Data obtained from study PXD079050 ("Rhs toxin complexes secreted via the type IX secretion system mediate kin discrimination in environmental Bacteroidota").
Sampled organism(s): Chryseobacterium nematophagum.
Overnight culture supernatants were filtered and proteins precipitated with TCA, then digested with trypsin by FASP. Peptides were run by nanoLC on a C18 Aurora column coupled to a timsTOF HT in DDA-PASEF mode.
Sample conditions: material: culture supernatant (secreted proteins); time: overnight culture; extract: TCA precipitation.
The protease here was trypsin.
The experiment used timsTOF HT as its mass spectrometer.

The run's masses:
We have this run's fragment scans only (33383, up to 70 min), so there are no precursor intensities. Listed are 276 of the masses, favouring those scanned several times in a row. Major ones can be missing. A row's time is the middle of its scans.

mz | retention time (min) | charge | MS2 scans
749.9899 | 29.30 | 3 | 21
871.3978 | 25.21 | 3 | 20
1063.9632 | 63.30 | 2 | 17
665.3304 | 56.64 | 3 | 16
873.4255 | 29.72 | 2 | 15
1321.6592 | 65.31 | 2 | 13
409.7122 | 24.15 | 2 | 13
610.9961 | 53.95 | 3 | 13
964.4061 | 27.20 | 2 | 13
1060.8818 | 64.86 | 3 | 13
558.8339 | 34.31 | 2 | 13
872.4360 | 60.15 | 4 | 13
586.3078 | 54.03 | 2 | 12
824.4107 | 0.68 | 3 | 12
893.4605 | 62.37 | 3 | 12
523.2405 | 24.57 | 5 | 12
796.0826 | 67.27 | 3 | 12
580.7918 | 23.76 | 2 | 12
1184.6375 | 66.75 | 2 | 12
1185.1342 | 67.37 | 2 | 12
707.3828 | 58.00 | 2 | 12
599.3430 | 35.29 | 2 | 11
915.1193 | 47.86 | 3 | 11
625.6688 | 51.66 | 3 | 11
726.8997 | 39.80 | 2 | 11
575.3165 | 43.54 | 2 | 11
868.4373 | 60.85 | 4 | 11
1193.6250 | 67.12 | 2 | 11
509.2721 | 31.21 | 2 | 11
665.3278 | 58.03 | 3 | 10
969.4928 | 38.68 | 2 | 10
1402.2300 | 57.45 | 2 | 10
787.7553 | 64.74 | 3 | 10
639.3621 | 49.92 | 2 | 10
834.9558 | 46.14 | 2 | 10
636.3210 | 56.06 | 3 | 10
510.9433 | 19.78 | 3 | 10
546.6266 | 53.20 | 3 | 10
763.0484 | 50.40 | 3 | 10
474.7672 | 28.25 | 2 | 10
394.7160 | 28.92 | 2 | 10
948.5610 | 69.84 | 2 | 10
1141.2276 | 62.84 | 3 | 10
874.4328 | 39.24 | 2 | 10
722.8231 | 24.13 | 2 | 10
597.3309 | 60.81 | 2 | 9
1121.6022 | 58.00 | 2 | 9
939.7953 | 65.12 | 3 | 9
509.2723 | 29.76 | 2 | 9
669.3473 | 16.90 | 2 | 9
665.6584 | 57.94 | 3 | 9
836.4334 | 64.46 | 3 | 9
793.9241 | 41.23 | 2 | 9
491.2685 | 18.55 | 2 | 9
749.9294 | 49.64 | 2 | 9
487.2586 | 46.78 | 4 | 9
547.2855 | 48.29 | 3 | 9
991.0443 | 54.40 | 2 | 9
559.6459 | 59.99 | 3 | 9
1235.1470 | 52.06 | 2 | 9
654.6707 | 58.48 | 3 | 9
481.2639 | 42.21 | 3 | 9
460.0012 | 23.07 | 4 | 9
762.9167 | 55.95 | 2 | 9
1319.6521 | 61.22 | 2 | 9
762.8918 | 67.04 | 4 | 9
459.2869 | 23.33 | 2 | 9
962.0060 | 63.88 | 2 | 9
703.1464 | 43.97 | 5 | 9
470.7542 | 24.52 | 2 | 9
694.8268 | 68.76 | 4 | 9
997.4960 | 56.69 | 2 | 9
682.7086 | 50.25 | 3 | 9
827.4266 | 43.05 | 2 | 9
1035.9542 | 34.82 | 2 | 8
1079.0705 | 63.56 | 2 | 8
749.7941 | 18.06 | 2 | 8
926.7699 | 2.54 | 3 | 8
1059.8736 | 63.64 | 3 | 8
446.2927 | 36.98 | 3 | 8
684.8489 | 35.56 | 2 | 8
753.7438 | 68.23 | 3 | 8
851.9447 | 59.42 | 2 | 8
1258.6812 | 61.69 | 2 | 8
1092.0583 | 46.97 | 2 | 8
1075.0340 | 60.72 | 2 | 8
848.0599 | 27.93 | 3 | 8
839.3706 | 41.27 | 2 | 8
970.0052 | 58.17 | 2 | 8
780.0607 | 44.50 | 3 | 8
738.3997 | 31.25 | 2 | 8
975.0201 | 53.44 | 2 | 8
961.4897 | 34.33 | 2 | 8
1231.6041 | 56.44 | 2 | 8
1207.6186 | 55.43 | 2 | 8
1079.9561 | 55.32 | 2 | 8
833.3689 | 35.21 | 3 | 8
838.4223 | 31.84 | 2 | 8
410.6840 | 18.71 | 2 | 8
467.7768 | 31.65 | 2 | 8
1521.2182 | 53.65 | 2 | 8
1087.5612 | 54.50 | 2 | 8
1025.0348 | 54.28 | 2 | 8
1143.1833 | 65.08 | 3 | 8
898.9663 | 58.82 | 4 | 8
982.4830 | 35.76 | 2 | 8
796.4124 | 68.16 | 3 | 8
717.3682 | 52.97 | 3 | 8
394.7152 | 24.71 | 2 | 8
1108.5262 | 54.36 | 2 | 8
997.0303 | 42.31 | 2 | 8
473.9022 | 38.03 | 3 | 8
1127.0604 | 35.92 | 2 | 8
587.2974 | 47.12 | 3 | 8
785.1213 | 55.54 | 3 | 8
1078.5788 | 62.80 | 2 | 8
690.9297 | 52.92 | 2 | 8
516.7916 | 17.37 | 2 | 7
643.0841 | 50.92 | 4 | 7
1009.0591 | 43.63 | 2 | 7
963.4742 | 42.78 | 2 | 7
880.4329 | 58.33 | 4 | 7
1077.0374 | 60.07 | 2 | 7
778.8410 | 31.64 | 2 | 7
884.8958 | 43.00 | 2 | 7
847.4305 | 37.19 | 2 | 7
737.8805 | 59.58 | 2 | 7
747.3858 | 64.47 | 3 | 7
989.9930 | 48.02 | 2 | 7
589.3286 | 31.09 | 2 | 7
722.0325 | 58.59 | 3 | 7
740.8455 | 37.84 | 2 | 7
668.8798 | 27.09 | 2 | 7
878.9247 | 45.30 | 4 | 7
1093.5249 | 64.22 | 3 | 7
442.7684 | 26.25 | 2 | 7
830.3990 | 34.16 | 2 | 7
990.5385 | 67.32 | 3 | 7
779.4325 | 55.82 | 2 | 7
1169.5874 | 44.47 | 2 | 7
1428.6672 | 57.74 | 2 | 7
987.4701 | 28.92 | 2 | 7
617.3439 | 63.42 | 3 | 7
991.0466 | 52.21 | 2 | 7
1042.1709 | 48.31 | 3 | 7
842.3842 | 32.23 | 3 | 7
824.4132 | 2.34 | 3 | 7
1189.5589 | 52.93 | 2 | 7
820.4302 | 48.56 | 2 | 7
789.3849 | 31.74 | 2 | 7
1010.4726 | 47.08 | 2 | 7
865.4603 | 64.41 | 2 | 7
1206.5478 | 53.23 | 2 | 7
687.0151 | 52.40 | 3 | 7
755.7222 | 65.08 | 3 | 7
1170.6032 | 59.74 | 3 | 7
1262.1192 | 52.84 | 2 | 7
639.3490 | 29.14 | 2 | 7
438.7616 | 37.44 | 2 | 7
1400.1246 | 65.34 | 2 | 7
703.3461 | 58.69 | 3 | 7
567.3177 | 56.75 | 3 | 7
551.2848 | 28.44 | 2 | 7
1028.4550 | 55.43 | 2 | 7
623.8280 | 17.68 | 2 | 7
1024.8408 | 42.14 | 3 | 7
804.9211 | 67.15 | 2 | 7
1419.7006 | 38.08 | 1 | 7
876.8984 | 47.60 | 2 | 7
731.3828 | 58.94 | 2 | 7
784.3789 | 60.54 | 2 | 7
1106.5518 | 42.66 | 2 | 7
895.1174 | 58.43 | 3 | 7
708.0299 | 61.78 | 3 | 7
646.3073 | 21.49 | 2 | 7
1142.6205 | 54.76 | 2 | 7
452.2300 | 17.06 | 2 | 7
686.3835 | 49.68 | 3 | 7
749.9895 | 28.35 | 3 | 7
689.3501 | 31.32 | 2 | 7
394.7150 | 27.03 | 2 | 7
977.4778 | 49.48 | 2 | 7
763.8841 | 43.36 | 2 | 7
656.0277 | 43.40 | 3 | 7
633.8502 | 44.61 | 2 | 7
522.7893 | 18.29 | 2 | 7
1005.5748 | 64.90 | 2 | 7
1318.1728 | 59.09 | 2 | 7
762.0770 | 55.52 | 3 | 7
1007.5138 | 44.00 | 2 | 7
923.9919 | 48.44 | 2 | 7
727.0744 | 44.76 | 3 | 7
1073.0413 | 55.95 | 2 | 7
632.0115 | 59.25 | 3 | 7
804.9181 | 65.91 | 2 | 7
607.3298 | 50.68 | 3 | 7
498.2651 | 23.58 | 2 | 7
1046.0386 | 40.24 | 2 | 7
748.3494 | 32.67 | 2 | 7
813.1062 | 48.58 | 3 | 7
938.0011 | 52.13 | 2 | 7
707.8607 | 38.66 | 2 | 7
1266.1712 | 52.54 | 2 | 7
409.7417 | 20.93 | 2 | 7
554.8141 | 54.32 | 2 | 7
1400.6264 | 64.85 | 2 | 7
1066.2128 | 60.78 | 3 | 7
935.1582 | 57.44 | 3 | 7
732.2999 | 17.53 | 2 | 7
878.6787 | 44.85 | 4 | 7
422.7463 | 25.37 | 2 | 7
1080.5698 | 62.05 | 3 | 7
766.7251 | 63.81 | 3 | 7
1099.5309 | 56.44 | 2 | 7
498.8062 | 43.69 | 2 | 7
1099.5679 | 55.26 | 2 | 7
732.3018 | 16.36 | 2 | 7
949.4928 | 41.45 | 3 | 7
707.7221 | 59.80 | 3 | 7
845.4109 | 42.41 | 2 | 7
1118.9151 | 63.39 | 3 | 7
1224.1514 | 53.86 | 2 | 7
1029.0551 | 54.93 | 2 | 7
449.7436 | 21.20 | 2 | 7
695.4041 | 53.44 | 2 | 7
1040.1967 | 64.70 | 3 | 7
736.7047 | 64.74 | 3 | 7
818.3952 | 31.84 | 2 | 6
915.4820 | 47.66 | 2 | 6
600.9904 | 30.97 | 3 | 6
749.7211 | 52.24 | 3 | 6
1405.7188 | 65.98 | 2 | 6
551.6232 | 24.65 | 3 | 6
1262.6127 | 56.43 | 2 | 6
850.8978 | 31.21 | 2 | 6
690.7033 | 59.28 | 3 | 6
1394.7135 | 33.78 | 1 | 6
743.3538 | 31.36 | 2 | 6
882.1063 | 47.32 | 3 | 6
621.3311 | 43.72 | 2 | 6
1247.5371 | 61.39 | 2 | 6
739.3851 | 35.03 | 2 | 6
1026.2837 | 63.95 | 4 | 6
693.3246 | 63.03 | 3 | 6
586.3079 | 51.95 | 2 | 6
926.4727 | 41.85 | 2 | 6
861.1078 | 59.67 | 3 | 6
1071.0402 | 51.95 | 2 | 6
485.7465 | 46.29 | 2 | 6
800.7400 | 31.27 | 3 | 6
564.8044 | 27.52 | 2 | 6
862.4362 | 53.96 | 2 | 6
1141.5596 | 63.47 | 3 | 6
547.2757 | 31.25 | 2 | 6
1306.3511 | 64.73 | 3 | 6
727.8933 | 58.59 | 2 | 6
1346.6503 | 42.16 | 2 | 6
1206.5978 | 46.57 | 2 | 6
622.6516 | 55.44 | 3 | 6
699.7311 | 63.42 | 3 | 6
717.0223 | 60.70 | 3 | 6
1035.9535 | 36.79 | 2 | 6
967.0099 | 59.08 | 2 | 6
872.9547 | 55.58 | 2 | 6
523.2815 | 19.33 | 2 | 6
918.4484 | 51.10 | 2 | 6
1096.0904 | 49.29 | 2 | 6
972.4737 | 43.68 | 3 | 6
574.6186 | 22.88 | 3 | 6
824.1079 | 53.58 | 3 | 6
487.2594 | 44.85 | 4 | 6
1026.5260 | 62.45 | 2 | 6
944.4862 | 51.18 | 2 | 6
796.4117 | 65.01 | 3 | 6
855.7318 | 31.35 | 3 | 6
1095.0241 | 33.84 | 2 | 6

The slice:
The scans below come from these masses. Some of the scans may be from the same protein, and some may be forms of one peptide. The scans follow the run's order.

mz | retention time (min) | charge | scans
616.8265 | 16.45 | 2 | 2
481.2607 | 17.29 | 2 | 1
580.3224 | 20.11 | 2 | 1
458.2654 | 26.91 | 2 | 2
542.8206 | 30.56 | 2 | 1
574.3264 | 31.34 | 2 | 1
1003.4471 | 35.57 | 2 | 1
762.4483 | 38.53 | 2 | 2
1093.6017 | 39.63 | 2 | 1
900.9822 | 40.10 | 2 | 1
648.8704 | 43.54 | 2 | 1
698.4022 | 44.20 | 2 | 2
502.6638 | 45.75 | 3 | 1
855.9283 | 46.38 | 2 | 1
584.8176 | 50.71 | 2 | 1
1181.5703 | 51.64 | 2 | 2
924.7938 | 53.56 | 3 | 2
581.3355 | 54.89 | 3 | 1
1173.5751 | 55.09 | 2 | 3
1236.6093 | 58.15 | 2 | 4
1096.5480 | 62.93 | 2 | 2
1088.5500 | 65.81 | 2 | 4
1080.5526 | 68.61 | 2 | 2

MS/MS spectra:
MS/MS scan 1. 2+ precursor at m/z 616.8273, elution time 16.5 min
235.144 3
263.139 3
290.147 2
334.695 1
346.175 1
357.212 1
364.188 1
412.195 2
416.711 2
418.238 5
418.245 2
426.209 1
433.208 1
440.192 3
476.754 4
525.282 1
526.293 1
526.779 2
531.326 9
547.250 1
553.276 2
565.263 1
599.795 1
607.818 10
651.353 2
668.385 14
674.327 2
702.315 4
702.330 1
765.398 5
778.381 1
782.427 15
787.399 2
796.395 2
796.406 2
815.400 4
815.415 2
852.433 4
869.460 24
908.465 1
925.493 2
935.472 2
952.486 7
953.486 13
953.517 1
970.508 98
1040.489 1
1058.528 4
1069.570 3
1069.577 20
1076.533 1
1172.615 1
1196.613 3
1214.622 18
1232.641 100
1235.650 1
Peak identities: a2 235.14; b2 263.14; y2 290.15; y5(2+) 334.70; b3-H2O 346.18; internal LKD 357.21; b3 364.19; y3 418.24; b4-H2O 433.21; internal TSNH 440.19; y8-H2O(2+) 476.75; y9-NH3(2+) 526.78; y4 531.33; b5-H2O 547.25; b5 565.26; precursor-H2O(2+) 607.82; y5-NH3 651.35; y5 668.39; a6 674.33; b6 702.32; y6-NH3 765.40; y6 782.43; b7 815.40; y7-NH3 852.43; y7 869.46; b8-H2O 925.49; y8-NH3 953.49; y8 970.51; b9 1058.53; y9 1069.58; precursor 1232.64
Suggested sequence: YVTSNHLKDR [0.99]
From: Large ribosomal subunit assembly factor BipA (typA, A0A3M7L8W5)

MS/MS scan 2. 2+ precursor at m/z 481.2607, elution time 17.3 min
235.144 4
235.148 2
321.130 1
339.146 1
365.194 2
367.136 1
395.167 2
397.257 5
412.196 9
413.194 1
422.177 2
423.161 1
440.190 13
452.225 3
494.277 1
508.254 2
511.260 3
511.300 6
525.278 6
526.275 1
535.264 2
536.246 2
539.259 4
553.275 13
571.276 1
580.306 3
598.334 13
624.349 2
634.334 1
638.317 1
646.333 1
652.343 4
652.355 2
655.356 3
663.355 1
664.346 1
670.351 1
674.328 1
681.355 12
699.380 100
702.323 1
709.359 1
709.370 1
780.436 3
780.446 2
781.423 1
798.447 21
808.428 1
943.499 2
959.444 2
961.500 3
Compared with scan 1, this peptide measures about 271.13 Da lighter. Shared peaks include that scan's b6. Moved by the same mass: that scan's y5 to 397.26 (y3 here), y6 to 511.30 (y4 here), y7 to 598.33 (y5 here), y8 to 699.38 (y6 here), y9 to 798.45 (y7 here).
Peak identities: a2 235.14; internal NHL 365.19; y3 397.26; internal TSNH 440.19; internal SNHL 452.23; y4-NH3 494.28; y4 511.30; y5 598.33; a6 674.33; y6 699.38; b6 702.32; y7-H2O 780.44; y7-NH3 781.42; y7 798.45
Suggested sequence: YVTSNHLK [0.99]
From: Large ribosomal subunit assembly factor BipA (typA, A0A3M7L8W5)

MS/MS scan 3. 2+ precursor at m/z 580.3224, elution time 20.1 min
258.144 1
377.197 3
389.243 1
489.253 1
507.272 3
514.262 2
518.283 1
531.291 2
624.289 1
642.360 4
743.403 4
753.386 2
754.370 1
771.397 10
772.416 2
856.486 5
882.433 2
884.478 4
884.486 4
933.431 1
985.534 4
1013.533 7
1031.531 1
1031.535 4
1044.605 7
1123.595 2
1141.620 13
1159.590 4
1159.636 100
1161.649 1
Peak identities: y2-H2O 258.14; b6-H2O(2+) 377.20; y3 389.24; b8(2+) 507.27; b4 514.26; y4 518.28; b5 642.36; a6 743.40; b6-H2O 753.39; b6-NH3 754.37; b6 771.40; a7 856.49; b7 884.49; a8 985.53; b8 1013.53; y8 1044.61; precursor 1159.64
Suggested sequence: DRLEKELEK [0.99]
From: Large ribosomal subunit assembly factor BipA (typA, A0A3M7L8W5)

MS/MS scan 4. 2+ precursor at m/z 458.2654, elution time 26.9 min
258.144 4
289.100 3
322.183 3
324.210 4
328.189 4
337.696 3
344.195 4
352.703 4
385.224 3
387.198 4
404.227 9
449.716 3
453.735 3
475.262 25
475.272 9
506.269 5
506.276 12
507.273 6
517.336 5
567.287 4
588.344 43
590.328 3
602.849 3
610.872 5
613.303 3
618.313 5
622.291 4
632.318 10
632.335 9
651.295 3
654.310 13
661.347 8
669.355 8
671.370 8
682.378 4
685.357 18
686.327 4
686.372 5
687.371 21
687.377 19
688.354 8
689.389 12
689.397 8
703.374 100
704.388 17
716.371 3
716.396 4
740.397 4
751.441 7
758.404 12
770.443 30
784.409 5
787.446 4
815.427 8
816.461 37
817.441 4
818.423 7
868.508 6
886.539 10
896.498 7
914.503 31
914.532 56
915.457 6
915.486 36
Peak identities: b3 328.19; y3-NH3 387.20; y3 404.23; y4 475.26; y5 588.34; y6-H2O 685.36; y6 703.37; y7 816.46
Suggested sequence: VIDLATQR [0.98]
From: Large ribosomal subunit assembly factor BipA (typA, A0A3M7L8W5)

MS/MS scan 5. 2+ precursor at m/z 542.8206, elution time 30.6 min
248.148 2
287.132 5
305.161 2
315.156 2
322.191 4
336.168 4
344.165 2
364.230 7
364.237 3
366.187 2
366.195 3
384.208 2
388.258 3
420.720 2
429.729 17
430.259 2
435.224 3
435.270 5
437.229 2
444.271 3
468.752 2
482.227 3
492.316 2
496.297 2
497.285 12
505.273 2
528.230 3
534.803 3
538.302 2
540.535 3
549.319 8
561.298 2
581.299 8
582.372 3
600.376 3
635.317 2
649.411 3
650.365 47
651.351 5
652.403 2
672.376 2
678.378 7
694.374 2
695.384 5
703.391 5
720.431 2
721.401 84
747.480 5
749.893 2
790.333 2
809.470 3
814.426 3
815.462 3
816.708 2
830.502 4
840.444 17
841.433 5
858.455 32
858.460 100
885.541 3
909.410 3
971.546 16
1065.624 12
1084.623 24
Peak identities: y2-NH3 305.16; y2 322.19; b3 364.24; y7-H2O(2+) 420.72; y7(2+) 429.73; b4 435.27; y4 549.32; b6 650.37; y6-H2O 703.39; y6 721.40; y7-H2O 840.44; y7-NH3 841.43; y7 858.46; y8 971.55; precursor 1084.62
Suggested sequence: IIHATNIFR [0.99]
From: Large ribosomal subunit assembly factor BipA (typA, A0A3M7L8W5)

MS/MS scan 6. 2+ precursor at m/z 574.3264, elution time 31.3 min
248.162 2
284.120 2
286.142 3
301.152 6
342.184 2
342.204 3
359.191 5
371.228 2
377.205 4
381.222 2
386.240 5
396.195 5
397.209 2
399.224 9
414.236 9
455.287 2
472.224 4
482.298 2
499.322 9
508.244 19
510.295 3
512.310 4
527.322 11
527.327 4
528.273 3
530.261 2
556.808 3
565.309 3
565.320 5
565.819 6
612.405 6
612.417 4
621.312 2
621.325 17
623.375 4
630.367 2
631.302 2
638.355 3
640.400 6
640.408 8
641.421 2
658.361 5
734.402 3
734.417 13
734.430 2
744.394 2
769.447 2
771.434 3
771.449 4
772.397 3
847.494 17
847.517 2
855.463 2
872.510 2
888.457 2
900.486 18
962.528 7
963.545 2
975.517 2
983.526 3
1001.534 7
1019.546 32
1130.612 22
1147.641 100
Peak identities: y2 248.16; b3-NH3 284.12; internal GDL 286.14; b3 301.15; internal DLL 342.20; y3-H2O 359.19; y3 377.21; a4 386.24; b4-NH3 397.21; internal GDLL 399.22; b4 414.24; internal DLLI 455.29; a5 499.32; y4 508.24; b5-NH3 510.30; b5 527.32; precursor-H2O(2+) 565.32; precursor-NH3(2+) 565.82; a6 612.41; y5 621.33; b6-NH3 623.38; b6 640.40; y6 734.42; b7 771.45; y7 847.49; b8 900.49; y8 962.53; b9-H2O 983.53; b9 1001.53; y9 1019.55; precursor 1147.64
Suggested sequence: KGDLLIMETK [0.99]
From: Large ribosomal subunit assembly factor BipA (typA, A0A3M7L8W5)

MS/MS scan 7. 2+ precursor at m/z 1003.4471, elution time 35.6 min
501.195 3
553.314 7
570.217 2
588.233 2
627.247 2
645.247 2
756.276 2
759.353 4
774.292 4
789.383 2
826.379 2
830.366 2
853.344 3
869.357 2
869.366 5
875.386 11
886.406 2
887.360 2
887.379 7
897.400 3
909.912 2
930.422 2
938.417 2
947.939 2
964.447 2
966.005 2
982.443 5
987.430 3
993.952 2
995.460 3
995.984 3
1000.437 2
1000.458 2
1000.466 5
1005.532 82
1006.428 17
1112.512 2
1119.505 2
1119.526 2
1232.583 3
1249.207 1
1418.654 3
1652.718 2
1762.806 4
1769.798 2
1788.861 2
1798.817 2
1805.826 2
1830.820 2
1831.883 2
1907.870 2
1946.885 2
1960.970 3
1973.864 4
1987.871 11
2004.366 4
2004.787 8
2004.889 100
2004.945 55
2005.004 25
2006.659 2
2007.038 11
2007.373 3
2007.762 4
Peak identities: b4 501.20; b5-H2O 570.22; b5 588.23; b6-H2O 627.25; b6 645.25; b7-H2O 756.28; b7 774.29; b8-H2O 869.37; y7 875.39; b8 887.38; y16-NH3(2+) 930.42; b9-H2O 982.44; b9 1000.46; y8 1006.43; y9 1119.51; y10 1232.58; y12 1418.65; y15 1762.81
Suggested sequence: ENQESGELIMDNNDLER [0.99]
From: Large ribosomal subunit assembly factor BipA (typA, A0A3M7L8W5)

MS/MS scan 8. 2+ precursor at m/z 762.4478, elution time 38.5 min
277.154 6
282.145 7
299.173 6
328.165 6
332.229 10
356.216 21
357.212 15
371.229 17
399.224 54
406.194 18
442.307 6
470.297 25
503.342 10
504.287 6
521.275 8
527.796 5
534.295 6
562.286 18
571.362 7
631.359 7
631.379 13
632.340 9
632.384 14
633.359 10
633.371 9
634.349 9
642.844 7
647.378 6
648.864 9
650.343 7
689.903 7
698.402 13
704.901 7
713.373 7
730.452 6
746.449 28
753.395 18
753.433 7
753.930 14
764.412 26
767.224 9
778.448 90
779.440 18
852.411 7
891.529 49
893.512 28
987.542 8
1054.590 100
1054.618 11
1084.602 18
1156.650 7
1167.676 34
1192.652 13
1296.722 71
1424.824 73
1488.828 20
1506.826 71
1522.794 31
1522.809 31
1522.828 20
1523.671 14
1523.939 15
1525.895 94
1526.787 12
Peak identities: internal LY 277.15; y3 332.23; b3 357.21; internal KEL 371.23; internal ELY 406.19; b4 470.30; y9(2+) 527.80; internal KELY 534.30; y6 631.38; b5 633.36; y11(2+) 648.86; b6 746.45; precursor-H2O(2+) 753.43; precursor-NH3(2+) 753.93; y7 778.45; y8 891.53; b7 893.51; y9 1054.59; y10 1167.68; b10 1192.65; y11 1296.72; y12 1424.82
Suggested sequence: VKELYIFEGLGKK [0.99]
From: Large ribosomal subunit assembly factor BipA (typA, A0A3M7L8W5)

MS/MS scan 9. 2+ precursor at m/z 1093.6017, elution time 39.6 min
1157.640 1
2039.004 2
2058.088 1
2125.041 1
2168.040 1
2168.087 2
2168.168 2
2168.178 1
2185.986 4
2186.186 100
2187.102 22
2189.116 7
Peak identities: y11 1157.64; precursor 2186.19
Suggested sequence: GSLKESQWIGLAQEGDKIVK [0.60]
From: Large ribosomal subunit assembly factor BipA (typA, A0A3M7L8W5), if the peptide is right

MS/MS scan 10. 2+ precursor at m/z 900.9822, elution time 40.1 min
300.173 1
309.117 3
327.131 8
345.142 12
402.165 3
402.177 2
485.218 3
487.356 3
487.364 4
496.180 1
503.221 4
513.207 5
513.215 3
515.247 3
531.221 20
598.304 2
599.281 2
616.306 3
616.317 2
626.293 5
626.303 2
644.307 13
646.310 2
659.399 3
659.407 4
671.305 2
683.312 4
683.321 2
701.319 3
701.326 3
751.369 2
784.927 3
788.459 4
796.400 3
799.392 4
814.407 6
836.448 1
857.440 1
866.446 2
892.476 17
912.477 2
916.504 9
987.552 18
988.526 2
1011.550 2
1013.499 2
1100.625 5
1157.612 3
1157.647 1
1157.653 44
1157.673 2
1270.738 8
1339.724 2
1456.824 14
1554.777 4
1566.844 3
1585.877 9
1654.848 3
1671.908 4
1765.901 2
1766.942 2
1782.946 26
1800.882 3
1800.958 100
Peak identities: internal WI 300.17; b3-H2O 327.13; b3 345.14; internal SQW 402.18; y4 487.36; b4-H2O 513.21; b4 531.22; a5 616.31; b5-H2O 626.29; b5 644.31; y6 659.41; b6-H2O 683.31; b6 701.33; y7 788.46; b7-H2O 796.40; b7 814.41; y15(2+) 836.45; precursor-NH3(2+) 892.48; y8 916.50; y9 987.55; b9 1013.50; y10 1100.63; y11 1157.65; y12 1270.74; y13 1456.82; y14-H2O 1566.84; b15 1654.85; y15 1671.91; precursor 1800.96
Suggested sequence: ESQWIGLAQEGDKIVK [0.99]
From: Large ribosomal subunit assembly factor BipA (typA, A0A3M7L8W5)

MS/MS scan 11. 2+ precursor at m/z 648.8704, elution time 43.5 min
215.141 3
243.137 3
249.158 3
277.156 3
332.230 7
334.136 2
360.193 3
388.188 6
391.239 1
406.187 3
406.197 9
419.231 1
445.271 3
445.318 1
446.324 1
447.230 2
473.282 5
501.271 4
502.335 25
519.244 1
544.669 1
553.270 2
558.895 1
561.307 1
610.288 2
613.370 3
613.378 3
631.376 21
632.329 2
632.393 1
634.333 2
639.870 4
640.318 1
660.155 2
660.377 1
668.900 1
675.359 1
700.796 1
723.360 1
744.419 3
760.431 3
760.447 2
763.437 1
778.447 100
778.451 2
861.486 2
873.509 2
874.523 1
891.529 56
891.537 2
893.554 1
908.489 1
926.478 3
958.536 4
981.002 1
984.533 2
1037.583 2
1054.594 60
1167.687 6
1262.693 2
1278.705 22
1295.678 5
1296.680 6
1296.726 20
Compared with scan 8, the neutral mass is about 227.15 Da lighter. Recurring here: that scan's y3, y6, y7, y8, y9 and y10. Moved by the same mass: scan 8's b4 to 243.14 (b2 here), b5 to 406.20 (b3 here).
Peak identities: a2 215.14; b2 243.14; internal LY-CO 249.16; internal LY 277.16; y3 332.23; b3-H2O 388.19; b3 406.20; y4 445.32; b4-H2O 501.27; y5 502.34; internal YIFE 553.27; y6-H2O 613.37; y6 631.38; y7-H2O 760.43; y7 778.45; y8 891.53; y9 1054.59; y10 1167.69; precursor 1296.73
Suggested sequence: ELYIFEGLGKK [0.99]
From: Large ribosomal subunit assembly factor BipA (typA, A0A3M7L8W5)

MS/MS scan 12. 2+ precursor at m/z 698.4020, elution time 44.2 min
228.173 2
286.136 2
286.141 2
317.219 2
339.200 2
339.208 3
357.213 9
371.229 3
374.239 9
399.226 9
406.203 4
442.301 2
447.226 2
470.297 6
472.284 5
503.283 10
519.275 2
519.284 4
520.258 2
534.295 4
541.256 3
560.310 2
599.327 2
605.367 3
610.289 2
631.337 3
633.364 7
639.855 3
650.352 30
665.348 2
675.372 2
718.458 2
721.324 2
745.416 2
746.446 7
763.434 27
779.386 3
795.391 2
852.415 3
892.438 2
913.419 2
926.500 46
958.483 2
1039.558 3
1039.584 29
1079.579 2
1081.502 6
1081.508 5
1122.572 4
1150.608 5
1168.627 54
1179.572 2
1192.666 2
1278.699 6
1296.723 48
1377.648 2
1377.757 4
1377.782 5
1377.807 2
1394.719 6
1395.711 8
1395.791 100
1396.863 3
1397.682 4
Against scan 8, this peptide measures about 128.09 Da lighter. Recurring here: scan 8's b3, b4, b5, b6 and b10. Moved by the same mass: that scan's y6 to 503.28 (y5 here), y7 to 650.35 (y6 here), y8 to 763.43 (y7 here), y9 to 926.50 (y8 here), y10 to 1039.58 (y9 here).
Peak identities: b2 228.17; y3 317.22; b3-H2O 339.20; b3 357.21; internal KEL 371.23; y4 374.24; a4 442.30; internal IFEG 447.23; b4 470.30; y5 503.28; internal ELYI 519.28; internal KELY 534.30; a5 605.37; b5 633.36; y11-H2O(2+) 639.86; y6 650.35; b6 746.45; y7 763.43; y8 926.50; y9 1039.58; b9 1079.58; y10-H2O 1150.61; y10 1168.63; b10 1192.67; y11 1296.72; precursor 1395.79
Suggested sequence: VKELYIFEGLGK [0.99]
From: Large ribosomal subunit assembly factor BipA (typA, A0A3M7L8W5)

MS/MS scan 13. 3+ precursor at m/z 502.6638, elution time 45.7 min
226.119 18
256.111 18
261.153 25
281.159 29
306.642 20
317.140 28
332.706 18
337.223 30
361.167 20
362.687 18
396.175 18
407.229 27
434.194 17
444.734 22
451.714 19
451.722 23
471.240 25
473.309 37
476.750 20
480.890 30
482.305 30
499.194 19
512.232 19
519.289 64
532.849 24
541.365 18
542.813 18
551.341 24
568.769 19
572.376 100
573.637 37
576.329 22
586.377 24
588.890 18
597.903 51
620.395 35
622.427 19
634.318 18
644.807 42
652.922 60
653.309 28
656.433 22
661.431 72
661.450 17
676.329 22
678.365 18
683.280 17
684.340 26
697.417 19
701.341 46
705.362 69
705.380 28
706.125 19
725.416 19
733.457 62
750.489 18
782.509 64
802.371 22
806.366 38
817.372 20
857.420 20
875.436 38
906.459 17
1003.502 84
Peak identities: y2 261.15; y4 473.31; y5 572.38; y11-NH3(2+) 588.89; y12-NH3(2+) 652.92; y12(2+) 661.43; y7 782.51
Suggested sequence: ALQLGLKPIVVINK [0.90]
From: Large ribosomal subunit assembly factor BipA (typA, A0A3M7L8W5)

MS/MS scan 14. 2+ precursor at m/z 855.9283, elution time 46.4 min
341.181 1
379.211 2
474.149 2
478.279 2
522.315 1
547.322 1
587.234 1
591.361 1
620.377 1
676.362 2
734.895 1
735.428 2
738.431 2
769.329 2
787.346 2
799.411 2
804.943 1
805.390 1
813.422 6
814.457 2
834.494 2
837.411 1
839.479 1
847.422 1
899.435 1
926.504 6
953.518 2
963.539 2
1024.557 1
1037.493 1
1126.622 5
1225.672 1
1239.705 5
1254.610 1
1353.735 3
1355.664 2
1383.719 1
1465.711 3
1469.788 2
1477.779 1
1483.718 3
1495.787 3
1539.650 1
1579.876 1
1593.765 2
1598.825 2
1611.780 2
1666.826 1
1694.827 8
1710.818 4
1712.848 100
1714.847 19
Peak identities: y3 379.21; y4 478.28; y5 591.36; y6 738.43; y7 839.48; precursor-NH3(2+) 847.42; y8 953.52; y9 1024.56; y11 1254.61; y12 1355.66; y13-H2O 1465.71; y13 1483.72; y14-H2O 1593.77; y14 1611.78
Suggested sequence: VQQTDDANTFLVFGR [0.90]
From: Large ribosomal subunit assembly factor BipA (typA, A0A3M7L8W5)

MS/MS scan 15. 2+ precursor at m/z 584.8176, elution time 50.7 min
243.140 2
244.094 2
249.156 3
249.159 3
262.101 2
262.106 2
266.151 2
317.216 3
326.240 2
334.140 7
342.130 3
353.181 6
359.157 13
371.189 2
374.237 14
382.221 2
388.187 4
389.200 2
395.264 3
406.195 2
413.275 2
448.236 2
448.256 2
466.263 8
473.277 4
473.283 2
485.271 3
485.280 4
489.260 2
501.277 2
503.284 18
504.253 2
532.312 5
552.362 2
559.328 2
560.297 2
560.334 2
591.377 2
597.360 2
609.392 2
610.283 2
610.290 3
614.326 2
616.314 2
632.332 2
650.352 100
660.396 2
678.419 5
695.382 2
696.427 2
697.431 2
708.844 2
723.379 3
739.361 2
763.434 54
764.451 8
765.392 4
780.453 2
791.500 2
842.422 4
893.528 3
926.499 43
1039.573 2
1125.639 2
Relative to scan 11, this peptide measures about 128.11 Da lighter. Shared peaks include that scan's b3. Shifted by that mass: that scan's y4 to 317.22 (y3 here), y5 to 374.24 (y4 here), y7 to 650.35 (y6 here), y8 to 763.43 (y7 here), y9 to 926.50 (y8 here).
Peak identities: y5-H2O(2+) 243.14; y3 317.22; internal FEG 334.14; y4 374.24; y7(2+) 382.22; b3-H2O 388.19; b3 406.20; y5-H2O 485.27; b4-H2O 501.28; y5 503.28; y6-H2O 632.33; y6 650.35; y7 763.43; y8 926.50; y9 1039.57
Suggested sequence: ELYIFEGLGK [0.99]
From: Large ribosomal subunit assembly factor BipA (typA, A0A3M7L8W5)

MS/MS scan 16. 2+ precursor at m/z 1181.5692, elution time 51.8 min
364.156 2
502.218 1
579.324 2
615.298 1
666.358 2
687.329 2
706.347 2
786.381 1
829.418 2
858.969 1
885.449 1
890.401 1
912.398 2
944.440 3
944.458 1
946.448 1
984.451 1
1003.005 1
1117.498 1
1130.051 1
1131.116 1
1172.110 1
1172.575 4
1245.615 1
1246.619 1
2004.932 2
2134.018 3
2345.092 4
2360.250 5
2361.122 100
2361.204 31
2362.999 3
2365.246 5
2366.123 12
Peak identities: b5 502.22; y5 579.32; b6 615.30; y6 666.36; y7 829.42; b8 890.40; y8 944.44; y18(2+) 1003.01; b10 1117.50; precursor-H2O(2+) 1172.58; y11 1245.62; y11 isotope 1246.62; y18 2004.93; y19 2134.02
Suggested sequence: VEEGSLQM[+15.9949]QVTSLDYSSFLGR [0.90]
From: Large ribosomal subunit assembly factor BipA (typA, A0A3M7L8W5)

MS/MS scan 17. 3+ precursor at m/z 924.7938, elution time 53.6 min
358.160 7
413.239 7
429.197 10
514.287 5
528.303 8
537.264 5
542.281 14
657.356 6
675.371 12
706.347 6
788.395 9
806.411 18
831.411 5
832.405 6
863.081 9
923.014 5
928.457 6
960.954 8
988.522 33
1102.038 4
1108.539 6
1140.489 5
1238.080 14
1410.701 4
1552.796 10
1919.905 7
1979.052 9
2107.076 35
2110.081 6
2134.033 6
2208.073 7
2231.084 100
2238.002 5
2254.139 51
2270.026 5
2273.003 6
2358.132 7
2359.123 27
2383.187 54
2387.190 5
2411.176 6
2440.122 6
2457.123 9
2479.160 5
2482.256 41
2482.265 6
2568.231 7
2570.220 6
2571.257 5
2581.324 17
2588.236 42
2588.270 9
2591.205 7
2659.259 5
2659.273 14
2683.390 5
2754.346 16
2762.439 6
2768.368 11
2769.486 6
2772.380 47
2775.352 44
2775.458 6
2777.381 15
Peak identities: internal IDE 358.16; b4 413.24; internal AIDE 429.20; a5 514.29; b5 542.28; y22(2+) 1238.08; y13 1410.70; y17 1919.91; y19 2134.03; y20 2231.08; y22-H2O 2457.12; y23-H2O 2570.22; y23 2588.24; y24 2659.27
Suggested sequence: LAIDEPTLNM[+15.9949]TFSINNSPFFGKDGK [0.90]
From: Large ribosomal subunit assembly factor BipA (typA, A0A3M7L8W5)

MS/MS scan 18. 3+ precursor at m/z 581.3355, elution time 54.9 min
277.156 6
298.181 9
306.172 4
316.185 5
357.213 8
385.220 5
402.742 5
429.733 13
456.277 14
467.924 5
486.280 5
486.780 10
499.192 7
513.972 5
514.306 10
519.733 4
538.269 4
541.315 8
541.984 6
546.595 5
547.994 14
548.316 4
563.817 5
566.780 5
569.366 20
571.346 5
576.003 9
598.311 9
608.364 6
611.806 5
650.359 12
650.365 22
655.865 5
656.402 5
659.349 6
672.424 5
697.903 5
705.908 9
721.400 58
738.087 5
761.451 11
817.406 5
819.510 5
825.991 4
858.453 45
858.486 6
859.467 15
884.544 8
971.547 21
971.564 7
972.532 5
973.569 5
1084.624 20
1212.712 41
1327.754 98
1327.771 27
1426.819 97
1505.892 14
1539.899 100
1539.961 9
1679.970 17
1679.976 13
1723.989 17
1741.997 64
Relative to scan 5, this peptide measures about 657.36 Da heavier. Shared peaks include that scan's y6, y7, y7(2+) and y8.
Peak identities: b3-H2O 298.18; b3 316.19; internal DKI 357.21; y7(2+) 429.73; y8(2+) 486.28; y13(3+) 513.97; y5 650.36; y11-NH3(2+) 655.87; y6 721.40; y13-H2O(2+) 761.45; y7 858.45; b8 884.54; y8 971.55; y9 1084.62; y10 1212.71; y11 1327.75; y12 1426.82; y13 1539.90; precursor 1742.00
Suggested sequence: TTLVDKIIHATNIFR [0.99]
From: Large ribosomal subunit assembly factor BipA (typA, A0A3M7L8W5)

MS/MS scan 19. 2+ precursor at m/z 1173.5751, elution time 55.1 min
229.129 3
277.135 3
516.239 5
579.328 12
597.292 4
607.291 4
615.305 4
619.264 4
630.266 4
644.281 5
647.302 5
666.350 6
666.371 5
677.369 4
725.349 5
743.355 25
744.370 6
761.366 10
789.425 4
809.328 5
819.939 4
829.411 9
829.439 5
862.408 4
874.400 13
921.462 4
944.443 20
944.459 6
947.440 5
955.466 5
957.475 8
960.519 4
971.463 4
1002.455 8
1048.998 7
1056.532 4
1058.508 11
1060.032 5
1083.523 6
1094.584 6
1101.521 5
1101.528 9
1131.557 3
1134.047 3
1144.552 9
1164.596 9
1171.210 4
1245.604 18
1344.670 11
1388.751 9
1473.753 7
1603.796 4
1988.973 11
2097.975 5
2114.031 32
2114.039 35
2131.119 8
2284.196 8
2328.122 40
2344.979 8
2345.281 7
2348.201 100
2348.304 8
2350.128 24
Compared with scan 16, the neutral mass is about 15.99 Da lighter. The peaks in common include scan 16's b6, y5, y6, y7, y8 and y11. Moved by the same mass: that scan's b8 to 874.40, b10 to 1101.53, y18 to 1988.97.
Peak identities: y5 579.33; b6-H2O 597.29; b6 615.31; y6 666.35; b7-H2O 725.35; b7 743.36; y7 829.41; b8 874.40; y8 944.44; y17-H2O(2+) 957.48; b9 1002.46; b10-H2O 1083.52; b10 1101.53; y10 1144.55; y11 1245.60; y12 1344.67; y14 1603.80; y18 1988.97; b19-NH3 2097.98
Suggested sequence: VEEGSLQMQVTSLDYSSFLGR [0.99]
From: Large ribosomal subunit assembly factor BipA (typA, A0A3M7L8W5)

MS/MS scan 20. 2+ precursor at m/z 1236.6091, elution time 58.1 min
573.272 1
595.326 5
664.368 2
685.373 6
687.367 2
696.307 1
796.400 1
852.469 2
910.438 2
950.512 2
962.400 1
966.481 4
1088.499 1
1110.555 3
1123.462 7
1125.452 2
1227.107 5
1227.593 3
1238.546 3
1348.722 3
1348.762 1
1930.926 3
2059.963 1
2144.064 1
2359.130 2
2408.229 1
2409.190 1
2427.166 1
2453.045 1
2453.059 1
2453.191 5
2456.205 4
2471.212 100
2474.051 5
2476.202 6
Against scan 17, the neutral mass is about 300.16 Da lighter. Shifted by that mass: scan 17's y13 to 1110.56 (y10 here), y20 to 1930.93 (y17 here), y24 to 2359.13 (y21 here).
Peak identities: y5 595.33; y7 796.40; y8 910.44; y10 1110.56; precursor-H2O(2+) 1227.59; y17 1930.93; y18 2059.96; y21 2359.13
Suggested sequence: LAIDEPTLNM[+15.9949]TFSINNSPFFGK [0.90]
From: Large ribosomal subunit assembly factor BipA (typA, A0A3M7L8W5)

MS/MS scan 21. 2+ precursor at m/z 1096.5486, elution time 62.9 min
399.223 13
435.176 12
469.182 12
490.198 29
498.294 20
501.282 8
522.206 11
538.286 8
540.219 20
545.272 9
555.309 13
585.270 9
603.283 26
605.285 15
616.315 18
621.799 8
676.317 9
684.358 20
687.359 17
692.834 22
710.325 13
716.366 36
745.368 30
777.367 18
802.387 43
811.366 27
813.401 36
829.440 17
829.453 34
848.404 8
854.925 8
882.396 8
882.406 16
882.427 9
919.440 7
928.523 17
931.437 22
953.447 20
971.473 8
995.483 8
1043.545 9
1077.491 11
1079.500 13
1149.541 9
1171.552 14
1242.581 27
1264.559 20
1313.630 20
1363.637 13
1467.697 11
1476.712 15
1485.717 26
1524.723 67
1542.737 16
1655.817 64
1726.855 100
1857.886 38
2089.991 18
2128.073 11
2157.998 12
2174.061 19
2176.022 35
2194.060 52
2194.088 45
Peak identities: internal LVDA 399.22; b5 490.20; y4 501.28; b6-H2O 585.27; b6 603.28; b7 716.37; y6 745.37; y7 802.39; b8 829.45; b9 928.52; y8 931.44; b10 1043.55; y10 1149.54; y11 1264.56; y12 1363.64; y13 1476.71
Suggested sequence: M[+15.9949]ADGVLLLVDAFEGPM[+15.9949]PQTR [0.99]
From: Large ribosomal subunit assembly factor BipA (typA, A0A3M7L8W5)

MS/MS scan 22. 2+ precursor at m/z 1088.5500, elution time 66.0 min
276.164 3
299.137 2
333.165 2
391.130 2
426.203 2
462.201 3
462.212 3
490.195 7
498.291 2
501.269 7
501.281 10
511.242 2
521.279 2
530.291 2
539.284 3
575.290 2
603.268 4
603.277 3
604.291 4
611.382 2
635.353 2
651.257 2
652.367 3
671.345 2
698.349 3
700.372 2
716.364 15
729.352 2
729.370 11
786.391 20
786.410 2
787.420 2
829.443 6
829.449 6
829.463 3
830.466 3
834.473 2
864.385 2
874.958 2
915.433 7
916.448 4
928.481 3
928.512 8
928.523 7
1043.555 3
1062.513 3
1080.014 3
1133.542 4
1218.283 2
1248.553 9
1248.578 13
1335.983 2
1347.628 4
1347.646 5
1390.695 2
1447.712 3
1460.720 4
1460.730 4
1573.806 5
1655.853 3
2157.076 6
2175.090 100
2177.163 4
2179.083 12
Relative to scan 21, this peptide measures about 16.00 Da lighter. The peaks in common include that scan's b5, b6, b7, b8, b9, b10 and y4. Shifted by that mass: that scan's y6 to 729.37, y7 to 786.39, y8 to 915.43, y10 to 1133.54, y11 to 1248.58.
Peak identities: y2 276.16; b4 391.13; a5 462.20; b5 490.20; y4 501.28; b6-CH4SO 539.28; b6 603.28; b7-CH4SO 652.37; b7-H2O 698.35; b7 716.36; y6 729.37; y7 786.39; b8 829.45; y8 915.43; b9 928.51; b10 1043.56; y9 1062.51; precursor-NH3(2+) 1080.01; y10 1133.54; y11 1248.58; y12 1347.63; b13 1390.70; b14 1447.71; y13 1460.72; y14 1573.81
Suggested sequence: M[+15.9949]ADGVLLLVDAFEGPMPQTR [0.99]
From: Large ribosomal subunit assembly factor BipA (typA, A0A3M7L8W5)

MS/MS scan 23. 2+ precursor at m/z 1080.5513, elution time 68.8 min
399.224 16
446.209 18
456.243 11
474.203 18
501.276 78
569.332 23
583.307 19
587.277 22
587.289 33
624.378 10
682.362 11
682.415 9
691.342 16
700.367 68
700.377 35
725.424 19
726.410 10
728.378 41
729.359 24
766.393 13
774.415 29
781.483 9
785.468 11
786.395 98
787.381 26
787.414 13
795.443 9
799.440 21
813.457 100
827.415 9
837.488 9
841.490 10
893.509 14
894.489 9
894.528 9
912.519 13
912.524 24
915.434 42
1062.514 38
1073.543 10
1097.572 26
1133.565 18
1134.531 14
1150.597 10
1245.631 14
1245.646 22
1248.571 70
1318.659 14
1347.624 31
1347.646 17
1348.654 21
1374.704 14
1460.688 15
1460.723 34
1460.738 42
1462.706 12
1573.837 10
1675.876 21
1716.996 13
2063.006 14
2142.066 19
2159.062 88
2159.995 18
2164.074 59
Relative to scan 22, the neutral mass is about 16.00 Da lighter. Shared peaks include that scan's y4, y7, y8, y9, y11, y12 and y13. Shifted by that mass: scan 22's b5 to 474.20, b6 to 587.29, b7 to 700.37, b8 to 813.46, b9 to 912.52.
Peak identities: internal LVDA 399.22; a5 446.21; b5 474.20; y4 501.28; b6 587.29; b7-H2O 682.36; b7 700.37; y7 786.40; y14(2+) 787.41; b8-H2O 795.44; b8 813.46; b9-H2O 894.53; b9 912.52; y8 915.43; y9 1062.51; b12 1245.65; y11 1248.57; y12 1347.65; y12 isotope 1348.65; b13 1374.70; y13 1460.72
Suggested sequence: MADGVLLLVDAFEGPMPQTR [0.99]
From: Large ribosomal subunit assembly factor BipA (typA, A0A3M7L8W5)

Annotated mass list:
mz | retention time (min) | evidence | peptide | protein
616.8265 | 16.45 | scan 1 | YVTSNHLKDR | typA
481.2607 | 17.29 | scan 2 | YVTSNHLK | typA
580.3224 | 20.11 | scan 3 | DRLEKELEK | typA
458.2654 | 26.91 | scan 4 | VIDLATQR | typA
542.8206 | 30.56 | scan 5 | IIHATNIFR | typA
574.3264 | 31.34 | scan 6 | KGDLLIMETK | typA
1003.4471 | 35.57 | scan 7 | ENQESGELIMDNNDLER | typA
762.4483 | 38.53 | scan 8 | VKELYIFEGLGKK | typA
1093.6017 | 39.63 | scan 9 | GSLKESQWIGLAQEGDKIVK (uncertain) | typA, if the peptide is right
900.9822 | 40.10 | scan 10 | ESQWIGLAQEGDKIVK | typA
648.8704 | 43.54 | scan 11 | ELYIFEGLGKK | typA
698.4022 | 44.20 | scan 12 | VKELYIFEGLGK | typA
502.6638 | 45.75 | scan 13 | ALQLGLKPIVVINK | typA
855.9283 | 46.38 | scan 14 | VQQTDDANTFLVFGR | typA
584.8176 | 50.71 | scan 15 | ELYIFEGLGK | typA
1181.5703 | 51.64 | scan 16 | VEEGSLQM[+15.9949]QVTSLDYSSFLGR | typA
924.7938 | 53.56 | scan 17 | LAIDEPTLNM[+15.9949]TFSINNSPFFGKDGK | typA
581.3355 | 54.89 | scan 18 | TTLVDKIIHATNIFR | typA
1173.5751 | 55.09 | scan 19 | VEEGSLQMQVTSLDYSSFLGR | typA
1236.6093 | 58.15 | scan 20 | LAIDEPTLNM[+15.9949]TFSINNSPFFGK | typA
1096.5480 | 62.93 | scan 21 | M[+15.9949]ADGVLLLVDAFEGPM[+15.9949]PQTR | typA
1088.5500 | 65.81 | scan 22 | M[+15.9949]ADGVLLLVDAFEGPMPQTR | typA
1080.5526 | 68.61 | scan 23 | MADGVLLLVDAFEGPMPQTR | typA

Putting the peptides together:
- Scans 1, 2, 3, 4, 5, 6, 7, 8, 10, 11, 12, 13, 14, 15, 16, 17, 18, 19, 20, 21, 22 and 23: 19 peptides of Large ribosomal subunit assembly factor BipA (typA, A0A3M7L8W5). These scans cover residues 18-49, 90-109, 115-128, 197-217, 230-245, 248-260, 297-338, 344-358 and 412-429 of its 600 residues. Scan 9 may belong here too.